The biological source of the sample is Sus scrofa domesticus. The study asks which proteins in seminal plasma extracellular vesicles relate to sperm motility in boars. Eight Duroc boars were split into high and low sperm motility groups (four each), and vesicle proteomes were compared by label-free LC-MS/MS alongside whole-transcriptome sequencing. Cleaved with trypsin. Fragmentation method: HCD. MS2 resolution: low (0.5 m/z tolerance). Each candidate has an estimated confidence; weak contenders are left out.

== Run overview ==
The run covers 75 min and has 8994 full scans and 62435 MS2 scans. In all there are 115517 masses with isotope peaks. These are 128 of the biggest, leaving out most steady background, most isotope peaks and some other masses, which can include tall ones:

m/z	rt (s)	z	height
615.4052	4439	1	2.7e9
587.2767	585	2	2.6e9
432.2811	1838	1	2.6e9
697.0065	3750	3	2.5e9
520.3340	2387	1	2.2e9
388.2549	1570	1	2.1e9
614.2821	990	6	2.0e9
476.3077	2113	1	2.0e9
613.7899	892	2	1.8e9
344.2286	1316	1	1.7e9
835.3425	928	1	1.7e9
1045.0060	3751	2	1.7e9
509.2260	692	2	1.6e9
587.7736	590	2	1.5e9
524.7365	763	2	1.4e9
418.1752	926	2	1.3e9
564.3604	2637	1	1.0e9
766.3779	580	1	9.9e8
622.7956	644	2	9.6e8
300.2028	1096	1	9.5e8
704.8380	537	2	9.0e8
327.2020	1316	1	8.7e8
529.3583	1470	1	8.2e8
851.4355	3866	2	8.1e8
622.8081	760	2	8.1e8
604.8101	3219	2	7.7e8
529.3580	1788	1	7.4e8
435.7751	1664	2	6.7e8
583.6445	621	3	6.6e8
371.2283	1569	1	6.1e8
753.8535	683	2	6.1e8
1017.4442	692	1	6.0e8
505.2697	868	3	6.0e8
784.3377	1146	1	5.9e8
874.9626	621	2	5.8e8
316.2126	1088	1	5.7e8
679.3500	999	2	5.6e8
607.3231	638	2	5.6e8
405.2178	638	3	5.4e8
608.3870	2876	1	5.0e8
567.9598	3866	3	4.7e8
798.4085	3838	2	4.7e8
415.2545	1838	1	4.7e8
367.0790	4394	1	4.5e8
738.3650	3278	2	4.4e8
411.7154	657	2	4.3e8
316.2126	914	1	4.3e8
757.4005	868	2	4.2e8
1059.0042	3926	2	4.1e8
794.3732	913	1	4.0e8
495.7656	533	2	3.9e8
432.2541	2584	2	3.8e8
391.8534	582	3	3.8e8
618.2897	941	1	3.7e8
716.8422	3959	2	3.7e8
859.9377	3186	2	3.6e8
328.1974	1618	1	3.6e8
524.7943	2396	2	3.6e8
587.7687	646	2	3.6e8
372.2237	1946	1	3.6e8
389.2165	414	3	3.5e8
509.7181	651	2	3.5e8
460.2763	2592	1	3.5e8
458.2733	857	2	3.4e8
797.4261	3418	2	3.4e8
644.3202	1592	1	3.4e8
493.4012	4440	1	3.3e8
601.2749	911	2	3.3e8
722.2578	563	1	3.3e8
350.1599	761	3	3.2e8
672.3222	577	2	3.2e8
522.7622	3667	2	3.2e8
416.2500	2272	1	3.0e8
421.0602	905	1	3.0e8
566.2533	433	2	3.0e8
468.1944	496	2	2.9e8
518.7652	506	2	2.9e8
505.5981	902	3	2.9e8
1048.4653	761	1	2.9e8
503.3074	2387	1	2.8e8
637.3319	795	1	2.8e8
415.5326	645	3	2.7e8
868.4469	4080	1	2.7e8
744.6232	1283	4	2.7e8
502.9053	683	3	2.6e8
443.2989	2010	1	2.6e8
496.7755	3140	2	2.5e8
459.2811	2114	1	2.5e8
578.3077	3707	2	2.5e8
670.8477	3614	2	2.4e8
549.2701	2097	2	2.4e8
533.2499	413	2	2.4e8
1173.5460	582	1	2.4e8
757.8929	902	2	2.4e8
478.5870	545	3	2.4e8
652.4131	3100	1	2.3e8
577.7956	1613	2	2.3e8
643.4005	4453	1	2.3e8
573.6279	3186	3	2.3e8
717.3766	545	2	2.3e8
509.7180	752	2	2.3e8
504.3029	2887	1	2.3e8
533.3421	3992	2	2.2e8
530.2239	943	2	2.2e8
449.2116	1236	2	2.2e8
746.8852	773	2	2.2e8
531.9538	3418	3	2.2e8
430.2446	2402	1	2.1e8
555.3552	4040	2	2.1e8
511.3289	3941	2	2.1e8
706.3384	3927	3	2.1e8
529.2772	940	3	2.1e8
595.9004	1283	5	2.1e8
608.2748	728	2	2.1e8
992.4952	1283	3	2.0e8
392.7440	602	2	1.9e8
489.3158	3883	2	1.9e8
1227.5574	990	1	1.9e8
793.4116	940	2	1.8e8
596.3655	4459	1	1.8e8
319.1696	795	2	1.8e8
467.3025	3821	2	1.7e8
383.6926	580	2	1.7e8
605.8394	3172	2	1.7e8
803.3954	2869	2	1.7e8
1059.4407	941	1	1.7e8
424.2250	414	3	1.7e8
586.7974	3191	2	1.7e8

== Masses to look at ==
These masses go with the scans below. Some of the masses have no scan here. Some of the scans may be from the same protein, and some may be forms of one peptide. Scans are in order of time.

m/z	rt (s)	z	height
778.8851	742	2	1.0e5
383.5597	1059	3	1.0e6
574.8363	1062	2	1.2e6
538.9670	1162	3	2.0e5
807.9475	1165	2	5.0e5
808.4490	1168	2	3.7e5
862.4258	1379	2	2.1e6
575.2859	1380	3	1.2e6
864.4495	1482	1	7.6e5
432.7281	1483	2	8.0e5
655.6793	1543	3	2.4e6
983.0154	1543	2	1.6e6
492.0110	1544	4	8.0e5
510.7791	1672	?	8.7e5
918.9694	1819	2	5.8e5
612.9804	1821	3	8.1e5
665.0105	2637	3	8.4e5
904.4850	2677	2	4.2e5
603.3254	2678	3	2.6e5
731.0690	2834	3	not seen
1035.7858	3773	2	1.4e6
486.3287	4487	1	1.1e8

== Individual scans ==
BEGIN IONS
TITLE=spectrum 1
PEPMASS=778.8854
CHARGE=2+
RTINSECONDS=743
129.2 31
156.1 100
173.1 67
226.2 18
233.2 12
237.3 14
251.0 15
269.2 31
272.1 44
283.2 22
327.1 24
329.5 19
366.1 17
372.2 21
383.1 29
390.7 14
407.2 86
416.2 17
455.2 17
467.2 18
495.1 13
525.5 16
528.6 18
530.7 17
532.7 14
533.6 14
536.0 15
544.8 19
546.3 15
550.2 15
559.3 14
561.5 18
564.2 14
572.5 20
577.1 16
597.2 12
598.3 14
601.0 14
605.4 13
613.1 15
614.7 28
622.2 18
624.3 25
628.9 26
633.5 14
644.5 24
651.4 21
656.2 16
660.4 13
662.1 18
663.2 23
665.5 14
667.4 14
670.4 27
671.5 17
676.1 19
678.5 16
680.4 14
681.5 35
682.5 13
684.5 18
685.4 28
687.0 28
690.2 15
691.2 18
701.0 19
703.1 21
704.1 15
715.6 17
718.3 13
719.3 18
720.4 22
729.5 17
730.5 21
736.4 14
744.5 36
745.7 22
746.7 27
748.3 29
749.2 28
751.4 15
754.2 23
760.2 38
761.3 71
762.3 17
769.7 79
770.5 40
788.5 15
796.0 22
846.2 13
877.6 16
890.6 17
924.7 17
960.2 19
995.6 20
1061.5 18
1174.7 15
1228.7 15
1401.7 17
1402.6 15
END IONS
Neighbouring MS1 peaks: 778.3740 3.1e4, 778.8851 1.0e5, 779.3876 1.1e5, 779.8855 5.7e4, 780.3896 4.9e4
Matched peaks: 156.1 -> y1 +H, 269.2 -> y2 +I, 383.1 -> y3 +N, 890.6 -> y7, 1228.7 -> y11, 667.4 -> b7, 1061.5 -> b10 +QEH, 1174.7 -> b11 +I, 1401.7 -> b13 +NI, 366.1 -> y3-NH3, 455.2 -> b5-H2O, 173.1 -> a2, 769.7 -> parent-H2O(2+), 1402.6 -> b13 iso1
Peptide: TVQGSGHQEHINIH (99%)

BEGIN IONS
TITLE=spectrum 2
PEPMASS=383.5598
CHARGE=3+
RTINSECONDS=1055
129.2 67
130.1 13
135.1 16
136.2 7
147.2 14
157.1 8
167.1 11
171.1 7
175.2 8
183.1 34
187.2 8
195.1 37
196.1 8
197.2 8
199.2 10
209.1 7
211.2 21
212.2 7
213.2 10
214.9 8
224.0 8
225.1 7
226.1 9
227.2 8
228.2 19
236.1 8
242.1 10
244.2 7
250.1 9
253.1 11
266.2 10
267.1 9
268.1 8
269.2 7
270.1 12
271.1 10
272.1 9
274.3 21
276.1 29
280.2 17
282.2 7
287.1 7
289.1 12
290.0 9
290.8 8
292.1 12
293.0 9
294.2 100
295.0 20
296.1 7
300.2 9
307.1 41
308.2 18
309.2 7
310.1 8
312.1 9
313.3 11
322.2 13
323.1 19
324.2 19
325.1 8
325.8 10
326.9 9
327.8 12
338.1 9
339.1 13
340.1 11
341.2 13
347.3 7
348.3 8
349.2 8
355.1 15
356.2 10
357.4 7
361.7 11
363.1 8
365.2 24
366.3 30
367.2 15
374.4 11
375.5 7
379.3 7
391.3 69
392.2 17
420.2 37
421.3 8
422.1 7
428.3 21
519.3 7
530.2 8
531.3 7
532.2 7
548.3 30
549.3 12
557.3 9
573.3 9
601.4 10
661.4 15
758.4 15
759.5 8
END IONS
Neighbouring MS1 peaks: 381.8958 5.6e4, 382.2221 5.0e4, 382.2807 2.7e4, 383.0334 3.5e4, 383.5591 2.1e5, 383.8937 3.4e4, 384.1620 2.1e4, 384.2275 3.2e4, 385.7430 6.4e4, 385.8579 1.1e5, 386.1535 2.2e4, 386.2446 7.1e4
Matched peaks: 147.2 -> y1 +K, 307.1 -> y2 +C[+57.0215], 420.2 -> y3 +L, 548.3 -> y4 +K, 661.4 -> y5 +L, 758.4 -> y6 +P, 428.3 -> y7(2+) +P, 195.1 -> b2 +HG, 294.2 -> b3 +V, 391.3 -> b4 +P, 601.4 -> b6 +PL, 365.2 -> b7(2+) +K, 129.2 -> y1-H2O, 289.1 -> y2-H2O, 276.1 -> b3-H2O, 167.1 -> a2, 266.2 -> a3, 392.2 -> b4 iso1, 421.3 -> y3 iso1, 549.3 -> y4 iso1, 759.5 -> y6 iso1
Peptide: HGVPPLKLC[+57.0215]K (99%)

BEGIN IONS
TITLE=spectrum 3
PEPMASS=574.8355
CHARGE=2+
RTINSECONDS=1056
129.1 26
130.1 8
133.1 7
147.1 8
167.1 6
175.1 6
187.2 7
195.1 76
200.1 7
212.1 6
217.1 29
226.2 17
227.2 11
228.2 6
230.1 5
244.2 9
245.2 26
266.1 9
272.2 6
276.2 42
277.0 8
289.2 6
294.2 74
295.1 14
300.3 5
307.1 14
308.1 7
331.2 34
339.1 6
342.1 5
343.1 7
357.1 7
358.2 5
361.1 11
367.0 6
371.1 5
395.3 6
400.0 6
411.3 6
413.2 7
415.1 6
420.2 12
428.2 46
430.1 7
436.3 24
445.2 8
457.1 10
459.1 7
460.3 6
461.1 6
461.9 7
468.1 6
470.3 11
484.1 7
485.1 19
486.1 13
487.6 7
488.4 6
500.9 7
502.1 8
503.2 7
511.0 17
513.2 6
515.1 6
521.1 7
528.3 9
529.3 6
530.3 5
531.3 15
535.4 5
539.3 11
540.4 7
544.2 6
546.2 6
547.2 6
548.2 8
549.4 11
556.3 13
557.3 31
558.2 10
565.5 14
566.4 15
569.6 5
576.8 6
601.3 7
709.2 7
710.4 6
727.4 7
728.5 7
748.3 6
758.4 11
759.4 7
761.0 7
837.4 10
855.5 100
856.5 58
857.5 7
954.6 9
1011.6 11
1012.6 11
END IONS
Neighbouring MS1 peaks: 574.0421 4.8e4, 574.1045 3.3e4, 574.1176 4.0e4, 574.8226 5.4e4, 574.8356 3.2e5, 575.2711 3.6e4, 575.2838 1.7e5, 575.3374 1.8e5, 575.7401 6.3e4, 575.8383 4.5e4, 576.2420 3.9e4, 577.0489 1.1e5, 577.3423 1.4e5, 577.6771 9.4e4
Same neutral mass as scan 2, at another charge and at about the same time. Recurring here: that scan's b2, b3, b6, y1, y2, y3, y6 and y7(2+).
Matched peaks: 147.1 -> y1 +K, 307.1 -> y2 +C[+57.0215], 420.2 -> y3 +L, 331.2 -> y5(2+) +LK, 758.4 -> y6 +P, 855.5 -> y7 +P, 428.2 -> y7(2+), 954.6 -> y8 +V, 1011.6 -> y9 +G, 195.1 -> b2 +HG, 294.2 -> b3 +V, 601.3 -> b6 +PPL, 129.1 -> y1-H2O, 289.2 -> y2-H2O, 531.3 -> y4-NH3, 837.4 -> y7-H2O, 276.2 -> b3-H2O, 470.3 -> b5-H2O, 167.1 -> a2, 266.1 -> a3, 856.5 -> y7 iso1
Peptide: HGVPPLKLC[+57.0215]K (99%)

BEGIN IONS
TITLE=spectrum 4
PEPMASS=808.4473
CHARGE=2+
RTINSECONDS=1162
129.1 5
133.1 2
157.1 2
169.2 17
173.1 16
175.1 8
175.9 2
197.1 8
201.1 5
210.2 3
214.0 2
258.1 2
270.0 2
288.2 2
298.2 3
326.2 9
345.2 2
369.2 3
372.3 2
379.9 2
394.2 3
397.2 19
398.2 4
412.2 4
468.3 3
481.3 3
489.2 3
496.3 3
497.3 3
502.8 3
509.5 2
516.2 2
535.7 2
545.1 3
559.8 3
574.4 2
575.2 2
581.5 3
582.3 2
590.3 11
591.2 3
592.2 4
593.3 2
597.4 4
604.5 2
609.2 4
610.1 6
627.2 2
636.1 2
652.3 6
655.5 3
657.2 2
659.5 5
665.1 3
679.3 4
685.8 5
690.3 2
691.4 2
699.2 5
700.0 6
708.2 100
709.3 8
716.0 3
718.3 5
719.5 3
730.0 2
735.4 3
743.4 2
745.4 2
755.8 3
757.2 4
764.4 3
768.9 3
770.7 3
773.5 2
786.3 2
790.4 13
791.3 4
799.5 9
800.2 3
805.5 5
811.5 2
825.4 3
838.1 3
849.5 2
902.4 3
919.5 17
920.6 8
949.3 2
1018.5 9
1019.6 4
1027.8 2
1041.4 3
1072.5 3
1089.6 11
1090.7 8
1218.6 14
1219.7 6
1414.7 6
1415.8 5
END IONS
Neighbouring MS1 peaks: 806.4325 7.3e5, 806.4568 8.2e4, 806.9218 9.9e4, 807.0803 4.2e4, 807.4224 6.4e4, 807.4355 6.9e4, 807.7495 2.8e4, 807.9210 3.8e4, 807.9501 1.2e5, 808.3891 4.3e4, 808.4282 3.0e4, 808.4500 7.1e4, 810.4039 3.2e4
Matched peaks: 175.1 -> y1 +R, 288.2 -> y2 +I, 489.2 -> y4 +SN, 590.3 -> y5 +T, 805.5 -> y7 +SK, 919.5 -> y8 +N, 1018.5 -> y9 +V, 1089.6 -> y10 +A, 1218.6 -> y11 +E, 1414.7 -> y13 +PV, 708.2 -> y13(2+), 201.1 -> b2 +TV, 298.2 -> b3 +P, 397.2 -> b4 +V, 597.4 -> b6 +EA, 157.1 -> y1-H2O, 902.4 -> y8-NH3, 1072.5 -> y10-NH3, 173.1 -> a2, 369.2 -> a4, 398.2 -> b4 iso1, 591.2 -> y5 iso1, 920.6 -> y8 iso1, 1019.6 -> y9 iso1, 1090.7 -> y10 iso1, 1219.7 -> y11 iso1, 1415.8 -> y13 iso1
Peptide: TVPVEAVNSKTSNIR selected as M+1 (99%)

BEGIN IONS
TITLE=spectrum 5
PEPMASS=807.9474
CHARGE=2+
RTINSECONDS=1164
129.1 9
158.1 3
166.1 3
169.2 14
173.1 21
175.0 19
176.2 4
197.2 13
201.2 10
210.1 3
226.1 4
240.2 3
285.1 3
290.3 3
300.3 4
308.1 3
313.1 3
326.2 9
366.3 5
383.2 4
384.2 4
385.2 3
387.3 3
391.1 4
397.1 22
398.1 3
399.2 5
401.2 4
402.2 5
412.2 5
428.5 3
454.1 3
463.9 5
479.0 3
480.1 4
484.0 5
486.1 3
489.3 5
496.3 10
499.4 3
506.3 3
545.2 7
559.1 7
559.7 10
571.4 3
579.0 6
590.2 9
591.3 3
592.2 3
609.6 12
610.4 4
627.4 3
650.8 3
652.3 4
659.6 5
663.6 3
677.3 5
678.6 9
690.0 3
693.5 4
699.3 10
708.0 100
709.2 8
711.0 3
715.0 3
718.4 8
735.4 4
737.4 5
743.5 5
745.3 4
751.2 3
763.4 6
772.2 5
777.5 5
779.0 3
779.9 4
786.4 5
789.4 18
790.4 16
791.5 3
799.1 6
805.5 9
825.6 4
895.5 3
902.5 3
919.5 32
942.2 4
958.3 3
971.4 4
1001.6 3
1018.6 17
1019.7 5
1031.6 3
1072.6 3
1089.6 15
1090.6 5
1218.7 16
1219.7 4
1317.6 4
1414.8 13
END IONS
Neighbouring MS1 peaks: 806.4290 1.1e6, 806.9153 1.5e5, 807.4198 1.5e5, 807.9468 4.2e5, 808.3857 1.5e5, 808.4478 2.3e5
Matched peaks: 175.0 -> y1 +R, 402.2 -> y3 +NI, 489.3 -> y4 +S, 590.2 -> y5 +T, 718.4 -> y6 +K, 805.5 -> y7 +S, 919.5 -> y8 +N, 1018.6 -> y9 +V, 1089.6 -> y10 +A, 1218.7 -> y11 +E, 1317.6 -> y12 +V, 1414.8 -> y13 +P, 708.0 -> y13(2+), 201.2 -> b2 +TV, 397.1 -> b4 +PV, 158.1 -> y1-NH3, 902.5 -> y8-NH3, 1001.6 -> y9-NH3, 1072.6 -> y10-NH3, 173.1 -> a2, 398.1 -> b4 iso1, 591.3 -> y5 iso1, 1019.7 -> y9 iso1, 1090.6 -> y10 iso1, 1219.7 -> y11 iso1
Peptide: TVPVEAVNSKTSNIR (99%)

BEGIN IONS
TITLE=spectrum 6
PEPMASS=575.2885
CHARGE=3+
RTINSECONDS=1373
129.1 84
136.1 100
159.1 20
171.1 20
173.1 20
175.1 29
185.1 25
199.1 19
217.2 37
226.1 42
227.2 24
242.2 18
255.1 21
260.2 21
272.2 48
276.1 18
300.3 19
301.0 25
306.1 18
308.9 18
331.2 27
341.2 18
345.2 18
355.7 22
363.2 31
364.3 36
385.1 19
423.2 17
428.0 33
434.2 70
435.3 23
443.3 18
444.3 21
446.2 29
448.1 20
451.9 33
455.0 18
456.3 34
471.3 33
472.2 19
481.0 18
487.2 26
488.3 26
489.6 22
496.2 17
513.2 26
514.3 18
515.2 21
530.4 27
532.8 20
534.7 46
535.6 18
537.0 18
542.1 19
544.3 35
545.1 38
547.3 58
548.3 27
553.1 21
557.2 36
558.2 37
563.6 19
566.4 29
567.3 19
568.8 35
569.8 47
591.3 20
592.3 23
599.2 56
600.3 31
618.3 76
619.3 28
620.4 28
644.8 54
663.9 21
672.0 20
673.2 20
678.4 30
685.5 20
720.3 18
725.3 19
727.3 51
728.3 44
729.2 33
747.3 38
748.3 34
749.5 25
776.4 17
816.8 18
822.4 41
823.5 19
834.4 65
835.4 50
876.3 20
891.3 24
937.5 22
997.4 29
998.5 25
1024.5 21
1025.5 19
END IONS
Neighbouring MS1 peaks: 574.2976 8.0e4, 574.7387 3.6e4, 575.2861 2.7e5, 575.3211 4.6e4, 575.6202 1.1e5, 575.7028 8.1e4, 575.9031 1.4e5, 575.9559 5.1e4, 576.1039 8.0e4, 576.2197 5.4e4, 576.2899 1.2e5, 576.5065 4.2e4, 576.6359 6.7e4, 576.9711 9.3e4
Matched peaks: 175.1 -> y1 +R, 276.1 -> y2 +T, 363.2 -> y3 +S, 434.2 -> y4 +A, 547.3 -> y5 +L, 618.3 -> y6 +A, 747.3 -> y7 +E, 834.4 -> y8 +S, 997.4 -> y9 +Y, 471.3 -> b4, 599.2 -> b5 +Q, 300.3 -> b5(2+), 364.3 -> b6(2+) +Q, 446.2 -> b7(2+) +Y, 725.3 -> b13(2+), 727.3 -> b6 or y13(2+), 136.1 -> imm Y, 435.3 -> y4 iso1, 548.3 -> y5 iso1, 619.3 -> y6 iso1
Peptide: NREAQQYSEALASTR (90%)

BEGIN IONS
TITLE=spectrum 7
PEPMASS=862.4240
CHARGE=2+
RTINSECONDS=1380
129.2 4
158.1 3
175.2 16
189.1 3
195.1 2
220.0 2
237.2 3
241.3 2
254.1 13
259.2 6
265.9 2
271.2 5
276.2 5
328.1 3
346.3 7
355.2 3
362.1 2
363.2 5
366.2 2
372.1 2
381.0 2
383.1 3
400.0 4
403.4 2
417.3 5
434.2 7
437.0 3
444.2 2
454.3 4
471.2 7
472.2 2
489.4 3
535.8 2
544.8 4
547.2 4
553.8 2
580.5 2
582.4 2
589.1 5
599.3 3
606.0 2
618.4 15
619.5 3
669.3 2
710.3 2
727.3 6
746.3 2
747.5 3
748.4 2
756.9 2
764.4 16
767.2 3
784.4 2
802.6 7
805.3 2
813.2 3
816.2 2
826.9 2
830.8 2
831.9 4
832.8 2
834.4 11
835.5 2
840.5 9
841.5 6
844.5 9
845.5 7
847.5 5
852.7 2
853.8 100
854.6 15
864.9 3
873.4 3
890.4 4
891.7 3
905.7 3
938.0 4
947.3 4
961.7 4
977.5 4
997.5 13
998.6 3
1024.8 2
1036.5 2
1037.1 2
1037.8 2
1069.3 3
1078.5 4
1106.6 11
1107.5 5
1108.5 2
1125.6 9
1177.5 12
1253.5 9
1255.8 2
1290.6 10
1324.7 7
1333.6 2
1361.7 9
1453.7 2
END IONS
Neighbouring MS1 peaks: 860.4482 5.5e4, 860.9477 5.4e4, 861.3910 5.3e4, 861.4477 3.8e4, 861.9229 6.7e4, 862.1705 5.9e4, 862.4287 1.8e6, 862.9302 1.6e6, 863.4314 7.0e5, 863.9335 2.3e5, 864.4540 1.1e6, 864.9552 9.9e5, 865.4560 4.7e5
The same neutral mass as scan 6, in a different charge state and at about the same time. The peaks in common include that scan's y2, y3, y4, y5, y6, y7, y8 and y9.
Matched peaks: 175.2 -> y1 +R, 276.2 -> y2 +T, 363.2 -> y3 +S, 434.2 -> y4 +A, 547.2 -> y5 +L, 618.4 -> y6 +A, 747.5 -> y7 +E, 834.4 -> y8 +S, 997.5 -> y9 +Y, 1125.6 -> y10 +Q, 1253.5 -> y11 +Q, 1324.7 -> y12 +A, 1453.7 -> y13 +E, 271.2 -> b2 +NR, 471.2 -> b4 +EA, 599.3 -> b5 +Q, 890.4 -> b7 +QY, 977.5 -> b8 +S, 1106.6 -> b9 +E, 1177.5 -> b10 +A, 1290.6 -> b11 +L, 1361.7 -> b12 +A, 158.1 -> y1-NH3, 259.2 -> y2-NH3, 346.3 -> y3-NH3, 417.3 -> y4-NH3, 254.1 -> b2-NH3, 383.1 -> b3-NH3, 454.3 -> b4-NH3, 582.4 -> b5-NH3, 710.3 -> b6-NH3, 873.4 -> b7-NH3, 372.1 -> a3, 1078.5 -> a9, 853.8 -> parent-H2O(2+), 472.2 -> b4 iso1, 619.5 -> y6 iso1, 835.5 -> y8 iso1, 998.6 -> y9 iso1
Peptide: NREAQQYSEALASTR (99%)

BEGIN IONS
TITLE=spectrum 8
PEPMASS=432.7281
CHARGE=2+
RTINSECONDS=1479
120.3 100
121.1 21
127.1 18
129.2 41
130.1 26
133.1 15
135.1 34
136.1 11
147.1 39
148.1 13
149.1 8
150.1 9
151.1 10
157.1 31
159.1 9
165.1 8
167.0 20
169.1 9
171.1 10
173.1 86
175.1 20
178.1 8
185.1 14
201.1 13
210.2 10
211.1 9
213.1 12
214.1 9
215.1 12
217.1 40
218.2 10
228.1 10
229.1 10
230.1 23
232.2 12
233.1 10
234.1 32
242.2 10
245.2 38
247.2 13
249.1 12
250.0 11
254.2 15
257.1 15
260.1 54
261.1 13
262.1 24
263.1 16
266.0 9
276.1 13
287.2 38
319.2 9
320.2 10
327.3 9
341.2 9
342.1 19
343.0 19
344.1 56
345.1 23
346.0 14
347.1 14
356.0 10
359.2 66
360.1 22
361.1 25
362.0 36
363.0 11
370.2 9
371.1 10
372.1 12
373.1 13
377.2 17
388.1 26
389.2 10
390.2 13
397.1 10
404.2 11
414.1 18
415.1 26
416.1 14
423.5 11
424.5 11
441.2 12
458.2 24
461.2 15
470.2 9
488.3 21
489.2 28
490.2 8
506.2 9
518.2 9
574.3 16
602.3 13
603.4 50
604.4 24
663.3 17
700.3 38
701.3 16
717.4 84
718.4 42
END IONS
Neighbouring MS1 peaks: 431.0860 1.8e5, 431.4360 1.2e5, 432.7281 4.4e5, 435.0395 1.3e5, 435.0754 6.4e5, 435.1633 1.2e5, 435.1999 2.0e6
Matched peaks: 147.1 -> y1 +K, 260.1 -> y2 +L, 488.3 -> y4 +EV, 603.4 -> y5 +D, 717.4 -> y6 +N, 262.1 -> b2 +FN, 377.2 -> b3 +D, 506.2 -> b4 +E, 129.2 -> y1-H2O, 242.2 -> y2-H2O, 489.2 -> b4-NH3, 700.3 -> b6-H2O, 234.1 -> a2, 490.2 -> b4-NH3 iso1, 604.4 -> y5 iso1
Peptide: FNDEVLK (99%)

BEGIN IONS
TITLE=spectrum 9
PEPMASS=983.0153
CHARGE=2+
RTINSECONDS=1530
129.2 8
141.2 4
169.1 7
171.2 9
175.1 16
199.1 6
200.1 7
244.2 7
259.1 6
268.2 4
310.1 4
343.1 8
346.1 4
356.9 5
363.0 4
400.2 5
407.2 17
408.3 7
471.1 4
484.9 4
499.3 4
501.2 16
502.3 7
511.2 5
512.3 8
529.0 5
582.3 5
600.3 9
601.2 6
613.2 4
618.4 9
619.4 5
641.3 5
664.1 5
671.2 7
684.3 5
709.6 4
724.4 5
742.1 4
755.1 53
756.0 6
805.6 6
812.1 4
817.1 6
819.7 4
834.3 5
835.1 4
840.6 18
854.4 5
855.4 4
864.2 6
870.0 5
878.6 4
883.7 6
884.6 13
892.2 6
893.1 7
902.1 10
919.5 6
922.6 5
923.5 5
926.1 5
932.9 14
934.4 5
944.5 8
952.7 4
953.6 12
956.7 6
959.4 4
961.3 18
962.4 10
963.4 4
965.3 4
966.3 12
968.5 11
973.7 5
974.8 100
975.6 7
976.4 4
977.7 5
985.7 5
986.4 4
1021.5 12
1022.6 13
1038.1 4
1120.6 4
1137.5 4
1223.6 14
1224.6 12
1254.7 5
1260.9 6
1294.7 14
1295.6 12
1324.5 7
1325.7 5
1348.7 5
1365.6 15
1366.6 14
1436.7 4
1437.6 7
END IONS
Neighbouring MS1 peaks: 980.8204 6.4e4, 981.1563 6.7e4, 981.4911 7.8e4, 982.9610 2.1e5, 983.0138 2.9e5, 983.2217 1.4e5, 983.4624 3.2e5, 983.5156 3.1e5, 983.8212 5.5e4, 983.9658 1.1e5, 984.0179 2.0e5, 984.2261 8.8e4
Against scan 6, the neutral mass is about 241.17 Da heavier. Recurring here: scan 6's y1, y6 and y8. Moved by the same mass: that scan's b5 to 840.6 (b7 here).
Matched peaks: 175.1 -> y1 +R, 618.4 -> y6, 834.3 -> y8 +SE, 512.3 -> b4, 641.3 -> b5 +E, 840.6 -> b7 +AQ, 968.5 -> b8 +Q, 259.1 -> y2-NH3, 346.1 -> y3-NH3, 600.3 -> y6-H2O, 1436.7 -> y13-NH3
Peptide: KLNREAQQYSEALASTR (99%)

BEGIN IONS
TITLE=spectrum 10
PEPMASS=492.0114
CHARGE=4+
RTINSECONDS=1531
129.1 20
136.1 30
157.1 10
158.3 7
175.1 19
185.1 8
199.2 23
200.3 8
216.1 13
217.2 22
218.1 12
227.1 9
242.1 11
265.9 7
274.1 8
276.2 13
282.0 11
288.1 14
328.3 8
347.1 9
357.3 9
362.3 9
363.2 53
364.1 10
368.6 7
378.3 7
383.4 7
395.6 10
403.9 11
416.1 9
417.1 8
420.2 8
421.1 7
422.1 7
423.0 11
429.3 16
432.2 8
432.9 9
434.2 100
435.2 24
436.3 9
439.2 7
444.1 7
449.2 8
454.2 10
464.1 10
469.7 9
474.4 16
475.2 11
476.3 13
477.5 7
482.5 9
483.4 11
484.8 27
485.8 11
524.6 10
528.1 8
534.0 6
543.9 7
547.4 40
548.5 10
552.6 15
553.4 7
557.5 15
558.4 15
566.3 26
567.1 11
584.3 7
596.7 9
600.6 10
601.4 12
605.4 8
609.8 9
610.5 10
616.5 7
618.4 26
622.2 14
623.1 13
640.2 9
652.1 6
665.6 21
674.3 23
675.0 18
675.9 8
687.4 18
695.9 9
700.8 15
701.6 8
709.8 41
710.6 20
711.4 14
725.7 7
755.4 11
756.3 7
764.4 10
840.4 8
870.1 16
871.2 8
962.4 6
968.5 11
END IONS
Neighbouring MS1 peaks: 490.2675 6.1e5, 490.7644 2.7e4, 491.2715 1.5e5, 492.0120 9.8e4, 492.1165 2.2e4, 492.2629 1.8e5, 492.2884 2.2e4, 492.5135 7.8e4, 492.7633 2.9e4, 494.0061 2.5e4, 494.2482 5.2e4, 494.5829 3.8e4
Same neutral mass as scan 9, at another charge and at about the same time. Shared peaks include scan 9's b7, b8, y1 and y6.
Matched peaks: 175.1 -> y1 +R, 276.2 -> y2 +T, 363.2 -> y3 +S, 434.2 -> y4 +A, 547.4 -> y5 +L, 274.1 -> y5(2+), 618.4 -> y6 +A, 840.4 -> b7, 968.5 -> b8 +Q, 484.8 -> b8(2+), 566.3 -> b9(2+) +Y, 609.8 -> b10(2+) +S, 674.3 -> b11(2+) +E, 709.8 -> b12(2+) +A, 157.1 -> y1-H2O, 136.1 -> imm Y, 364.1 -> y3 iso1, 435.2 -> y4 iso1, 548.5 -> y5 iso1
Peptide: KLNREAQQYSEALASTR (99%)

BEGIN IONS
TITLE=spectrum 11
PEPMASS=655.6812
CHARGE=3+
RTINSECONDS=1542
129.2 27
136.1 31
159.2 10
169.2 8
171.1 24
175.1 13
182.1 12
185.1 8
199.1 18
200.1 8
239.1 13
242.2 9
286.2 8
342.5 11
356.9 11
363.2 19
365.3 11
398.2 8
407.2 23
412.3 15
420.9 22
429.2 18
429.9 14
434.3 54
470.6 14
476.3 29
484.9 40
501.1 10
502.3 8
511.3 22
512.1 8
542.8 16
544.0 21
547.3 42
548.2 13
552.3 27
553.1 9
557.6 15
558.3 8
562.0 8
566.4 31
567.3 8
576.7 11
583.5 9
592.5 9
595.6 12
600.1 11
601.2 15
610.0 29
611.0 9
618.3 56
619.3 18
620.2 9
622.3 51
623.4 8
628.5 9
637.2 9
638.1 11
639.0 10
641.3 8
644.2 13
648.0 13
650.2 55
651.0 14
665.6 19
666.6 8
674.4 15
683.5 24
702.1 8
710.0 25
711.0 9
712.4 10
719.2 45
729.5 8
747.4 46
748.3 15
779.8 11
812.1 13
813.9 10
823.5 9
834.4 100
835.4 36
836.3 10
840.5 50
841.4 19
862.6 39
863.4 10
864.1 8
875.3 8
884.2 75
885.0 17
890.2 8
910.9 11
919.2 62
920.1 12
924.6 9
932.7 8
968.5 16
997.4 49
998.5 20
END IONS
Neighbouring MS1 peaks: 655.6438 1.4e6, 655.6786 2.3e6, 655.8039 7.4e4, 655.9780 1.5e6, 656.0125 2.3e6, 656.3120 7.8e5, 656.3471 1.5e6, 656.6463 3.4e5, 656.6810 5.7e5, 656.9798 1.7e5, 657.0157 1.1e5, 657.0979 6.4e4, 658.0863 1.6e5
The same neutral mass as scan 10, at another charge and at about the same time. Shared peaks include scan 10's b10(2+), b11(2+), b12(2+), y1, y3, y4, y5 and y6.
Matched peaks: 175.1 -> y1 +R, 363.2 -> y3 +ST, 434.3 -> y4 +A, 547.3 -> y5 +L, 618.3 -> y6 +A, 747.4 -> y7 +E, 834.4 -> y8 +S, 997.4 -> y9 +Y, 862.6 -> y15(2+), 919.2 -> y16(2+) +L, 242.2 -> b2 +KL, 641.3 -> b5 +NRE, 712.4 -> b6 +A, 356.9 -> b6(2+), 840.5 -> b7 +Q, 420.9 -> b7(2+), 968.5 -> b8 +Q, 484.9 -> b8(2+), 566.4 -> b9(2+) +Y, 610.0 -> b10(2+) +S, 674.4 -> b11(2+) +E, 710.0 -> b12(2+) +A, 729.5 -> y7-H2O, 136.1 -> imm Y, 548.2 -> y5 iso1, 619.3 -> y6 iso1, 748.3 -> y7 iso1, 835.4 -> y8 iso1, 841.4 -> b7 iso1, 998.5 -> y9 iso1
Peptide: KLNREAQQYSEALASTR (99%)

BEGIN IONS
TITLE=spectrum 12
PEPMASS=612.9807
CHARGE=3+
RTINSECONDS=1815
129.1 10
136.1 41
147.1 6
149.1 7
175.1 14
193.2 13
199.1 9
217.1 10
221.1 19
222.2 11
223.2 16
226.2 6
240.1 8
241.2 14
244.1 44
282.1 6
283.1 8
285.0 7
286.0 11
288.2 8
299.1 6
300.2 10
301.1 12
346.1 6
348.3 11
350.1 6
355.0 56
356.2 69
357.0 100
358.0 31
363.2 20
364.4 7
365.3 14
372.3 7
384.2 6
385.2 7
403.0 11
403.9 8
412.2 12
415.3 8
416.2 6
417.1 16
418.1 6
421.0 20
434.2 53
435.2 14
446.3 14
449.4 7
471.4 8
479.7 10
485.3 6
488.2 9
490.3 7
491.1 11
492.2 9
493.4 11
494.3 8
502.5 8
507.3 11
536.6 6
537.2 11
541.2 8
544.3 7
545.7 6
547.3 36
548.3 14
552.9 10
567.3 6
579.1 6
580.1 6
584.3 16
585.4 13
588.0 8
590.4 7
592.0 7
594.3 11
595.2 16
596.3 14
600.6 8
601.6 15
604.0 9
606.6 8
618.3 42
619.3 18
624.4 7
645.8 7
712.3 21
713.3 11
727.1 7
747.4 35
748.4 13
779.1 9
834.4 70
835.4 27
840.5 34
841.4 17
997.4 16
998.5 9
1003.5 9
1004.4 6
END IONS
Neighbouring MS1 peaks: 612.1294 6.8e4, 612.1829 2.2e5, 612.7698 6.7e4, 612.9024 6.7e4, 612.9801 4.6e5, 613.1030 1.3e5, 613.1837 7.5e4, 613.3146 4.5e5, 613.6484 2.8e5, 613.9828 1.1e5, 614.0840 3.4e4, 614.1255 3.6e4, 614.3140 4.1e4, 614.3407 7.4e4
Relative to scan 6, this peptide measures about 113.08 Da heavier. Shared peaks include scan 6's y1, y3, y4, y5, y6, y7, y8 and y9. Shifted by that mass, divided by the ion's charge: scan 6's b4 to 584.3 (b5 here), b5 to 712.3 (b6 here), b5(2+) to 357.0 (b6(2+) here), b7(2+) to 502.5 (b8(2+) here).
Matched peaks: 175.1 -> y1 +R, 363.2 -> y3 +ST, 434.2 -> y4 +A, 547.3 -> y5 +L, 618.3 -> y6 +A, 747.4 -> y7 +E, 834.4 -> y8 +S, 997.4 -> y9 +Y, 384.2 -> b3 +LNR, 584.3 -> b5 +EA, 712.3 -> b6 +Q, 357.0 -> b6(2+), 840.5 -> b7 +Q, 1003.5 -> b8 +Y, 502.5 -> b8(2+), 545.7 -> b9(2+) +S, 645.8 -> b11(2+) +EA, 346.1 -> y3-NH3, 490.3 -> y9-H2O(2+), 567.3 -> b5-NH3, 493.4 -> b8-H2O(2+), 356.2 -> a3, 136.1 -> imm Y, 435.2 -> y4 iso1, 548.3 -> y5 iso1, 619.3 -> y6 iso1, 713.3 -> b6 iso1, 748.4 -> y7 iso1, 835.4 -> y8 iso1, 841.4 -> b7 iso1, 998.5 -> y9 iso1, 1004.4 -> b8 iso1
Peptide: LNREAQQYSEALASTR (99%)

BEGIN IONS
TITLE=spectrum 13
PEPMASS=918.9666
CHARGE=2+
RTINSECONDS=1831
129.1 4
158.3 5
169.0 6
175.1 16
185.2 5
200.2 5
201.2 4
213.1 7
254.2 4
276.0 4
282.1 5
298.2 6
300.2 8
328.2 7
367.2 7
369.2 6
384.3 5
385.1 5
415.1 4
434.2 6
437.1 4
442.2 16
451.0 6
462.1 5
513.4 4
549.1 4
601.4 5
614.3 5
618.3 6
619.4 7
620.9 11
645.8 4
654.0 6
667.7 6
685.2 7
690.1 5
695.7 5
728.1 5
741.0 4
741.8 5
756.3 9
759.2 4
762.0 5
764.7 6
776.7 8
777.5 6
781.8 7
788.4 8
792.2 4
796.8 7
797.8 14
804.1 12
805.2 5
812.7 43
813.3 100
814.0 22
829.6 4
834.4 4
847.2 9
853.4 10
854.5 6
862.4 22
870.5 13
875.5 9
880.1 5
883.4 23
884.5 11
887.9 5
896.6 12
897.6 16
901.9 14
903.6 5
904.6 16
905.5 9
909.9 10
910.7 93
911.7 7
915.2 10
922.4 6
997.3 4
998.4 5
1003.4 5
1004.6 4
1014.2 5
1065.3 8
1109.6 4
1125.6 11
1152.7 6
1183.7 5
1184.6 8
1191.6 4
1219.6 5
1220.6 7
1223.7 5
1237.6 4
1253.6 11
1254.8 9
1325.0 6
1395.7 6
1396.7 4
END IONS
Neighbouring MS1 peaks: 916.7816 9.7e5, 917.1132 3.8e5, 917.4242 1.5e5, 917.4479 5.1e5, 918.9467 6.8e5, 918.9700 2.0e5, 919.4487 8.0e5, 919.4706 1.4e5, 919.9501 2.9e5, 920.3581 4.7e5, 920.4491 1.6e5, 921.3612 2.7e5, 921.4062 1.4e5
Same neutral mass as scan 12, at another charge and at about the same time. Recurring here: scan 12's b3, b8, y1, y4, y6 and y8.
Matched peaks: 175.1 -> y1 +R, 434.2 -> y4 +AST, 618.3 -> y6 +AL, 834.4 -> y8 +SE, 1125.6 -> y10 +QY, 1253.6 -> y11 +Q, 862.4 -> y15(2+), 384.3 -> b3 +LNR, 513.4 -> b4 +E, 1003.4 -> b8, 1219.6 -> b10 +SE, 853.4 -> y15-H2O(2+), 367.2 -> b3-NH3, 200.2 -> a2, 909.9 -> parent-H2O(2+)
Peptide: LNREAQQYSEALASTR (99%)

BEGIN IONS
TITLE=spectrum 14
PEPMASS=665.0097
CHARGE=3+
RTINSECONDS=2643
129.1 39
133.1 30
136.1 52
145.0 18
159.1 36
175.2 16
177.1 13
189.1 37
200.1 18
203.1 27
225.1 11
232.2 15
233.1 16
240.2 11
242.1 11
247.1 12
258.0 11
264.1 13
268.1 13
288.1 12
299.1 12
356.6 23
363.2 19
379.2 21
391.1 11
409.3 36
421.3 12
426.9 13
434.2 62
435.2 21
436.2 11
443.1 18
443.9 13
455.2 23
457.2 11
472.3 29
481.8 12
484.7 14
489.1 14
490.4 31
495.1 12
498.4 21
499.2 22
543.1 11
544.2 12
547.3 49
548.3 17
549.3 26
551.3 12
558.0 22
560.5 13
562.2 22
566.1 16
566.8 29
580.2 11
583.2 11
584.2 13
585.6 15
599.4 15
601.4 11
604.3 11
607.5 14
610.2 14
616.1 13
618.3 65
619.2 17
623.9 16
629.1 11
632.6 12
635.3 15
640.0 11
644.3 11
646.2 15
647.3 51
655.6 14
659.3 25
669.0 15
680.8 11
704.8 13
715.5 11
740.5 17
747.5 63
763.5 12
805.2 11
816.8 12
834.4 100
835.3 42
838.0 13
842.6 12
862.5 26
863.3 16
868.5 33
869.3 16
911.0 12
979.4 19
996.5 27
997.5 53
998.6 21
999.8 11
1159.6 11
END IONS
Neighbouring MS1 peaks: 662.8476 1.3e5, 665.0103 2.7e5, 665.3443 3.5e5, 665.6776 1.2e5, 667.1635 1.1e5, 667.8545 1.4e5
Matched peaks: no ion series assigned
Peptide: unassigned

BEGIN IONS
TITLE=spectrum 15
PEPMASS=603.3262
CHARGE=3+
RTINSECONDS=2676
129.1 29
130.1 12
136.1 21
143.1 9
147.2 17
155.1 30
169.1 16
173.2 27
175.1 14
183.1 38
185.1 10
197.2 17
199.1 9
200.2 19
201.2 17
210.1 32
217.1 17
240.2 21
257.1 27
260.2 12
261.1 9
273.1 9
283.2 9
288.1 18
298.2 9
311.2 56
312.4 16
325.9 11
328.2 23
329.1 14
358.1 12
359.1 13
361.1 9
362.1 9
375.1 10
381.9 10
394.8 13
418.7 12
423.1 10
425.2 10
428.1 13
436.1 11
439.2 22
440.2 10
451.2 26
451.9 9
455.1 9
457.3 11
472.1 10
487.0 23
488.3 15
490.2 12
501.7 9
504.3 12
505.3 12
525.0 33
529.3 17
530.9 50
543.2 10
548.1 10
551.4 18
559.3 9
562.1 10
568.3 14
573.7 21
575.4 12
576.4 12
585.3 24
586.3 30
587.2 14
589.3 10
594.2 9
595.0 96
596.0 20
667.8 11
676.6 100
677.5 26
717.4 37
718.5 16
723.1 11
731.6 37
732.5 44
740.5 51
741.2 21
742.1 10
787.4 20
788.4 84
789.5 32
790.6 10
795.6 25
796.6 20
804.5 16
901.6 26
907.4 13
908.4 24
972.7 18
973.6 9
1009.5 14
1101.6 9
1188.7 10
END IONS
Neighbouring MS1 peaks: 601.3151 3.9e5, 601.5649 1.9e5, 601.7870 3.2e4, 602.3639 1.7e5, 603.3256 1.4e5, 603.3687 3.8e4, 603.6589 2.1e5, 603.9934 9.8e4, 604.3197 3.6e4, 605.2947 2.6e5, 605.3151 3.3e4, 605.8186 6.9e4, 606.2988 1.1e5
Matched peaks: 147.2 -> y1 +K, 260.2 -> y2 +L, 529.3 -> y4 +RI, 717.4 -> y6 +ST, 788.4 -> y7 +A, 901.6 -> y8 +L, 972.7 -> y9 +A, 487.0 -> y9(2+), 1101.6 -> y10 +E, 551.4 -> y10(2+), 1188.7 -> y11 +S, 595.0 -> y11(2+), 676.6 -> y12(2+) +Y, 740.5 -> y13(2+) +Q, 804.5 -> y14(2+) +Q, 457.3 -> b4, 907.4 -> b8, 129.1 -> y1-H2O, 183.1 -> b2-H2O, 451.2 -> y8(2+) or y12(3+), 136.1 -> imm Y, 789.5 -> y7 iso1, 973.6 -> y9 iso1
Peptide: EAQQYSEALASTRILK (99%)

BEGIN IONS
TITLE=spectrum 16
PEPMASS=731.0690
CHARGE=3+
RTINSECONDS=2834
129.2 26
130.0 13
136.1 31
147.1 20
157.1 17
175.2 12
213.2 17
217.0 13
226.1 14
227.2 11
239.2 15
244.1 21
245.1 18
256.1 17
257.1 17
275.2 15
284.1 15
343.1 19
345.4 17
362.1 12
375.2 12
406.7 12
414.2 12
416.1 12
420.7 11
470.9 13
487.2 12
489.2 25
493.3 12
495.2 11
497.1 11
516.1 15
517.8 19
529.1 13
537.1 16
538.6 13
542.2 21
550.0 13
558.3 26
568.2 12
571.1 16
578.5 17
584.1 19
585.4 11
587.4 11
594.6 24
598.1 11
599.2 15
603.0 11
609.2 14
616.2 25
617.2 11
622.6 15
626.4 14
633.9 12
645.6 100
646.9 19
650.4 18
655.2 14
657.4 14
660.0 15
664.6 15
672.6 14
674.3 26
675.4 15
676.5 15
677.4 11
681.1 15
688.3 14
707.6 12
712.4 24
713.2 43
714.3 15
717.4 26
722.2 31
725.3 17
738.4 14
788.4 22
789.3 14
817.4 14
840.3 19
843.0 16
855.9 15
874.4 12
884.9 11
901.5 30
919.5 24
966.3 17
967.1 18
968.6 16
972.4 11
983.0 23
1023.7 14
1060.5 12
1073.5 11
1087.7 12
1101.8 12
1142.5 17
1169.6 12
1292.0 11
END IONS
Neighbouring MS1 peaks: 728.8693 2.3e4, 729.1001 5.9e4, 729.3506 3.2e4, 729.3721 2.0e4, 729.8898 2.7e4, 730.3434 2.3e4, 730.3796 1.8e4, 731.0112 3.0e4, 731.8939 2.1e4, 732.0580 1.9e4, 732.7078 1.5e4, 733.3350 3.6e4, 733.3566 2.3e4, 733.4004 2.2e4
Compared with scan 12, the neutral mass is about 354.26 Da heavier. Recurring here: scan 12's b7 and b11(2+). Shifted by that mass: that scan's y3 to 717.4 (y6 here), y4 to 788.4 (y7 here), y5 to 901.5 (y8 here).
Matched peaks: 147.1 -> y1 +K, 717.4 -> y6, 788.4 -> y7 +A, 901.5 -> y8 +L, 257.1 -> b4(2+), 840.3 -> b7 +AQQ, 420.7 -> b7(2+), 645.6 -> b11(2+), 495.2 -> b4-H2O, 725.3 -> parent-H2O(3+), 136.1 -> imm Y, 789.3 -> y7 iso1
Peptide: LNREAQQYSEALASTRILK (99%)

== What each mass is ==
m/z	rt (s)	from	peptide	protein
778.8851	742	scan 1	TVQGSGHQEHINIH	Cortactin (A0A8D1FCU7)
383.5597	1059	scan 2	HGVPPLKLC[+57.0215]K	GLIPR2
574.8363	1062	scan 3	HGVPPLKLC[+57.0215]K	GLIPR2
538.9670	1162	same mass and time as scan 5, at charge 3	TVPVEAVNSKTSNIR	Cortactin (A0A8D1FCU7)
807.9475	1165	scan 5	TVPVEAVNSKTSNIR	Cortactin (A0A8D1FCU7)
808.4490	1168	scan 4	TVPVEAVNSKTSNIR selected as M+1	Cortactin (A0A8D1FCU7)
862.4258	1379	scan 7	NREAQQYSEALASTR	GLIPR2
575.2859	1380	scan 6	NREAQQYSEALASTR	GLIPR2
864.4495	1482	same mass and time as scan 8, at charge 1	FNDEVLK	GLIPR2
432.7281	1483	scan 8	FNDEVLK	GLIPR2
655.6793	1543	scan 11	KLNREAQQYSEALASTR	GLIPR2
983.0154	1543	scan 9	KLNREAQQYSEALASTR	GLIPR2
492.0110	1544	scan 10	KLNREAQQYSEALASTR	GLIPR2
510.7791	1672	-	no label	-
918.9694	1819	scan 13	LNREAQQYSEALASTR	GLIPR2
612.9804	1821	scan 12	LNREAQQYSEALASTR	GLIPR2
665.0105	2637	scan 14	no label	-
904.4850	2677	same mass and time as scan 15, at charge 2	EAQQYSEALASTRILK	GLIPR2
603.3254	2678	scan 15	EAQQYSEALASTRILK	GLIPR2
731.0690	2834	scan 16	LNREAQQYSEALASTRILK	GLIPR2
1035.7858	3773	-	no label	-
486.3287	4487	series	likely an ethoxylated polymer, one of a series with steps of C2H4O	-

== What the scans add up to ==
- Scans 1, 4 and 5: 2 peptides of Cortactin (A0A8D1FCU7). These scans cover residues 79-92 and 373-387 of its 750 residues.
- Scans 2, 3, 6, 7, 8, 9, 10, 11, 12, 13, 15 and 16: 7 peptides of Golgi-associated plant pathogenesis-related protein 1 (GLIPR2, A0A5G2QSD6). These scans cover residues 58-64 and 73-102 of its 203 residues.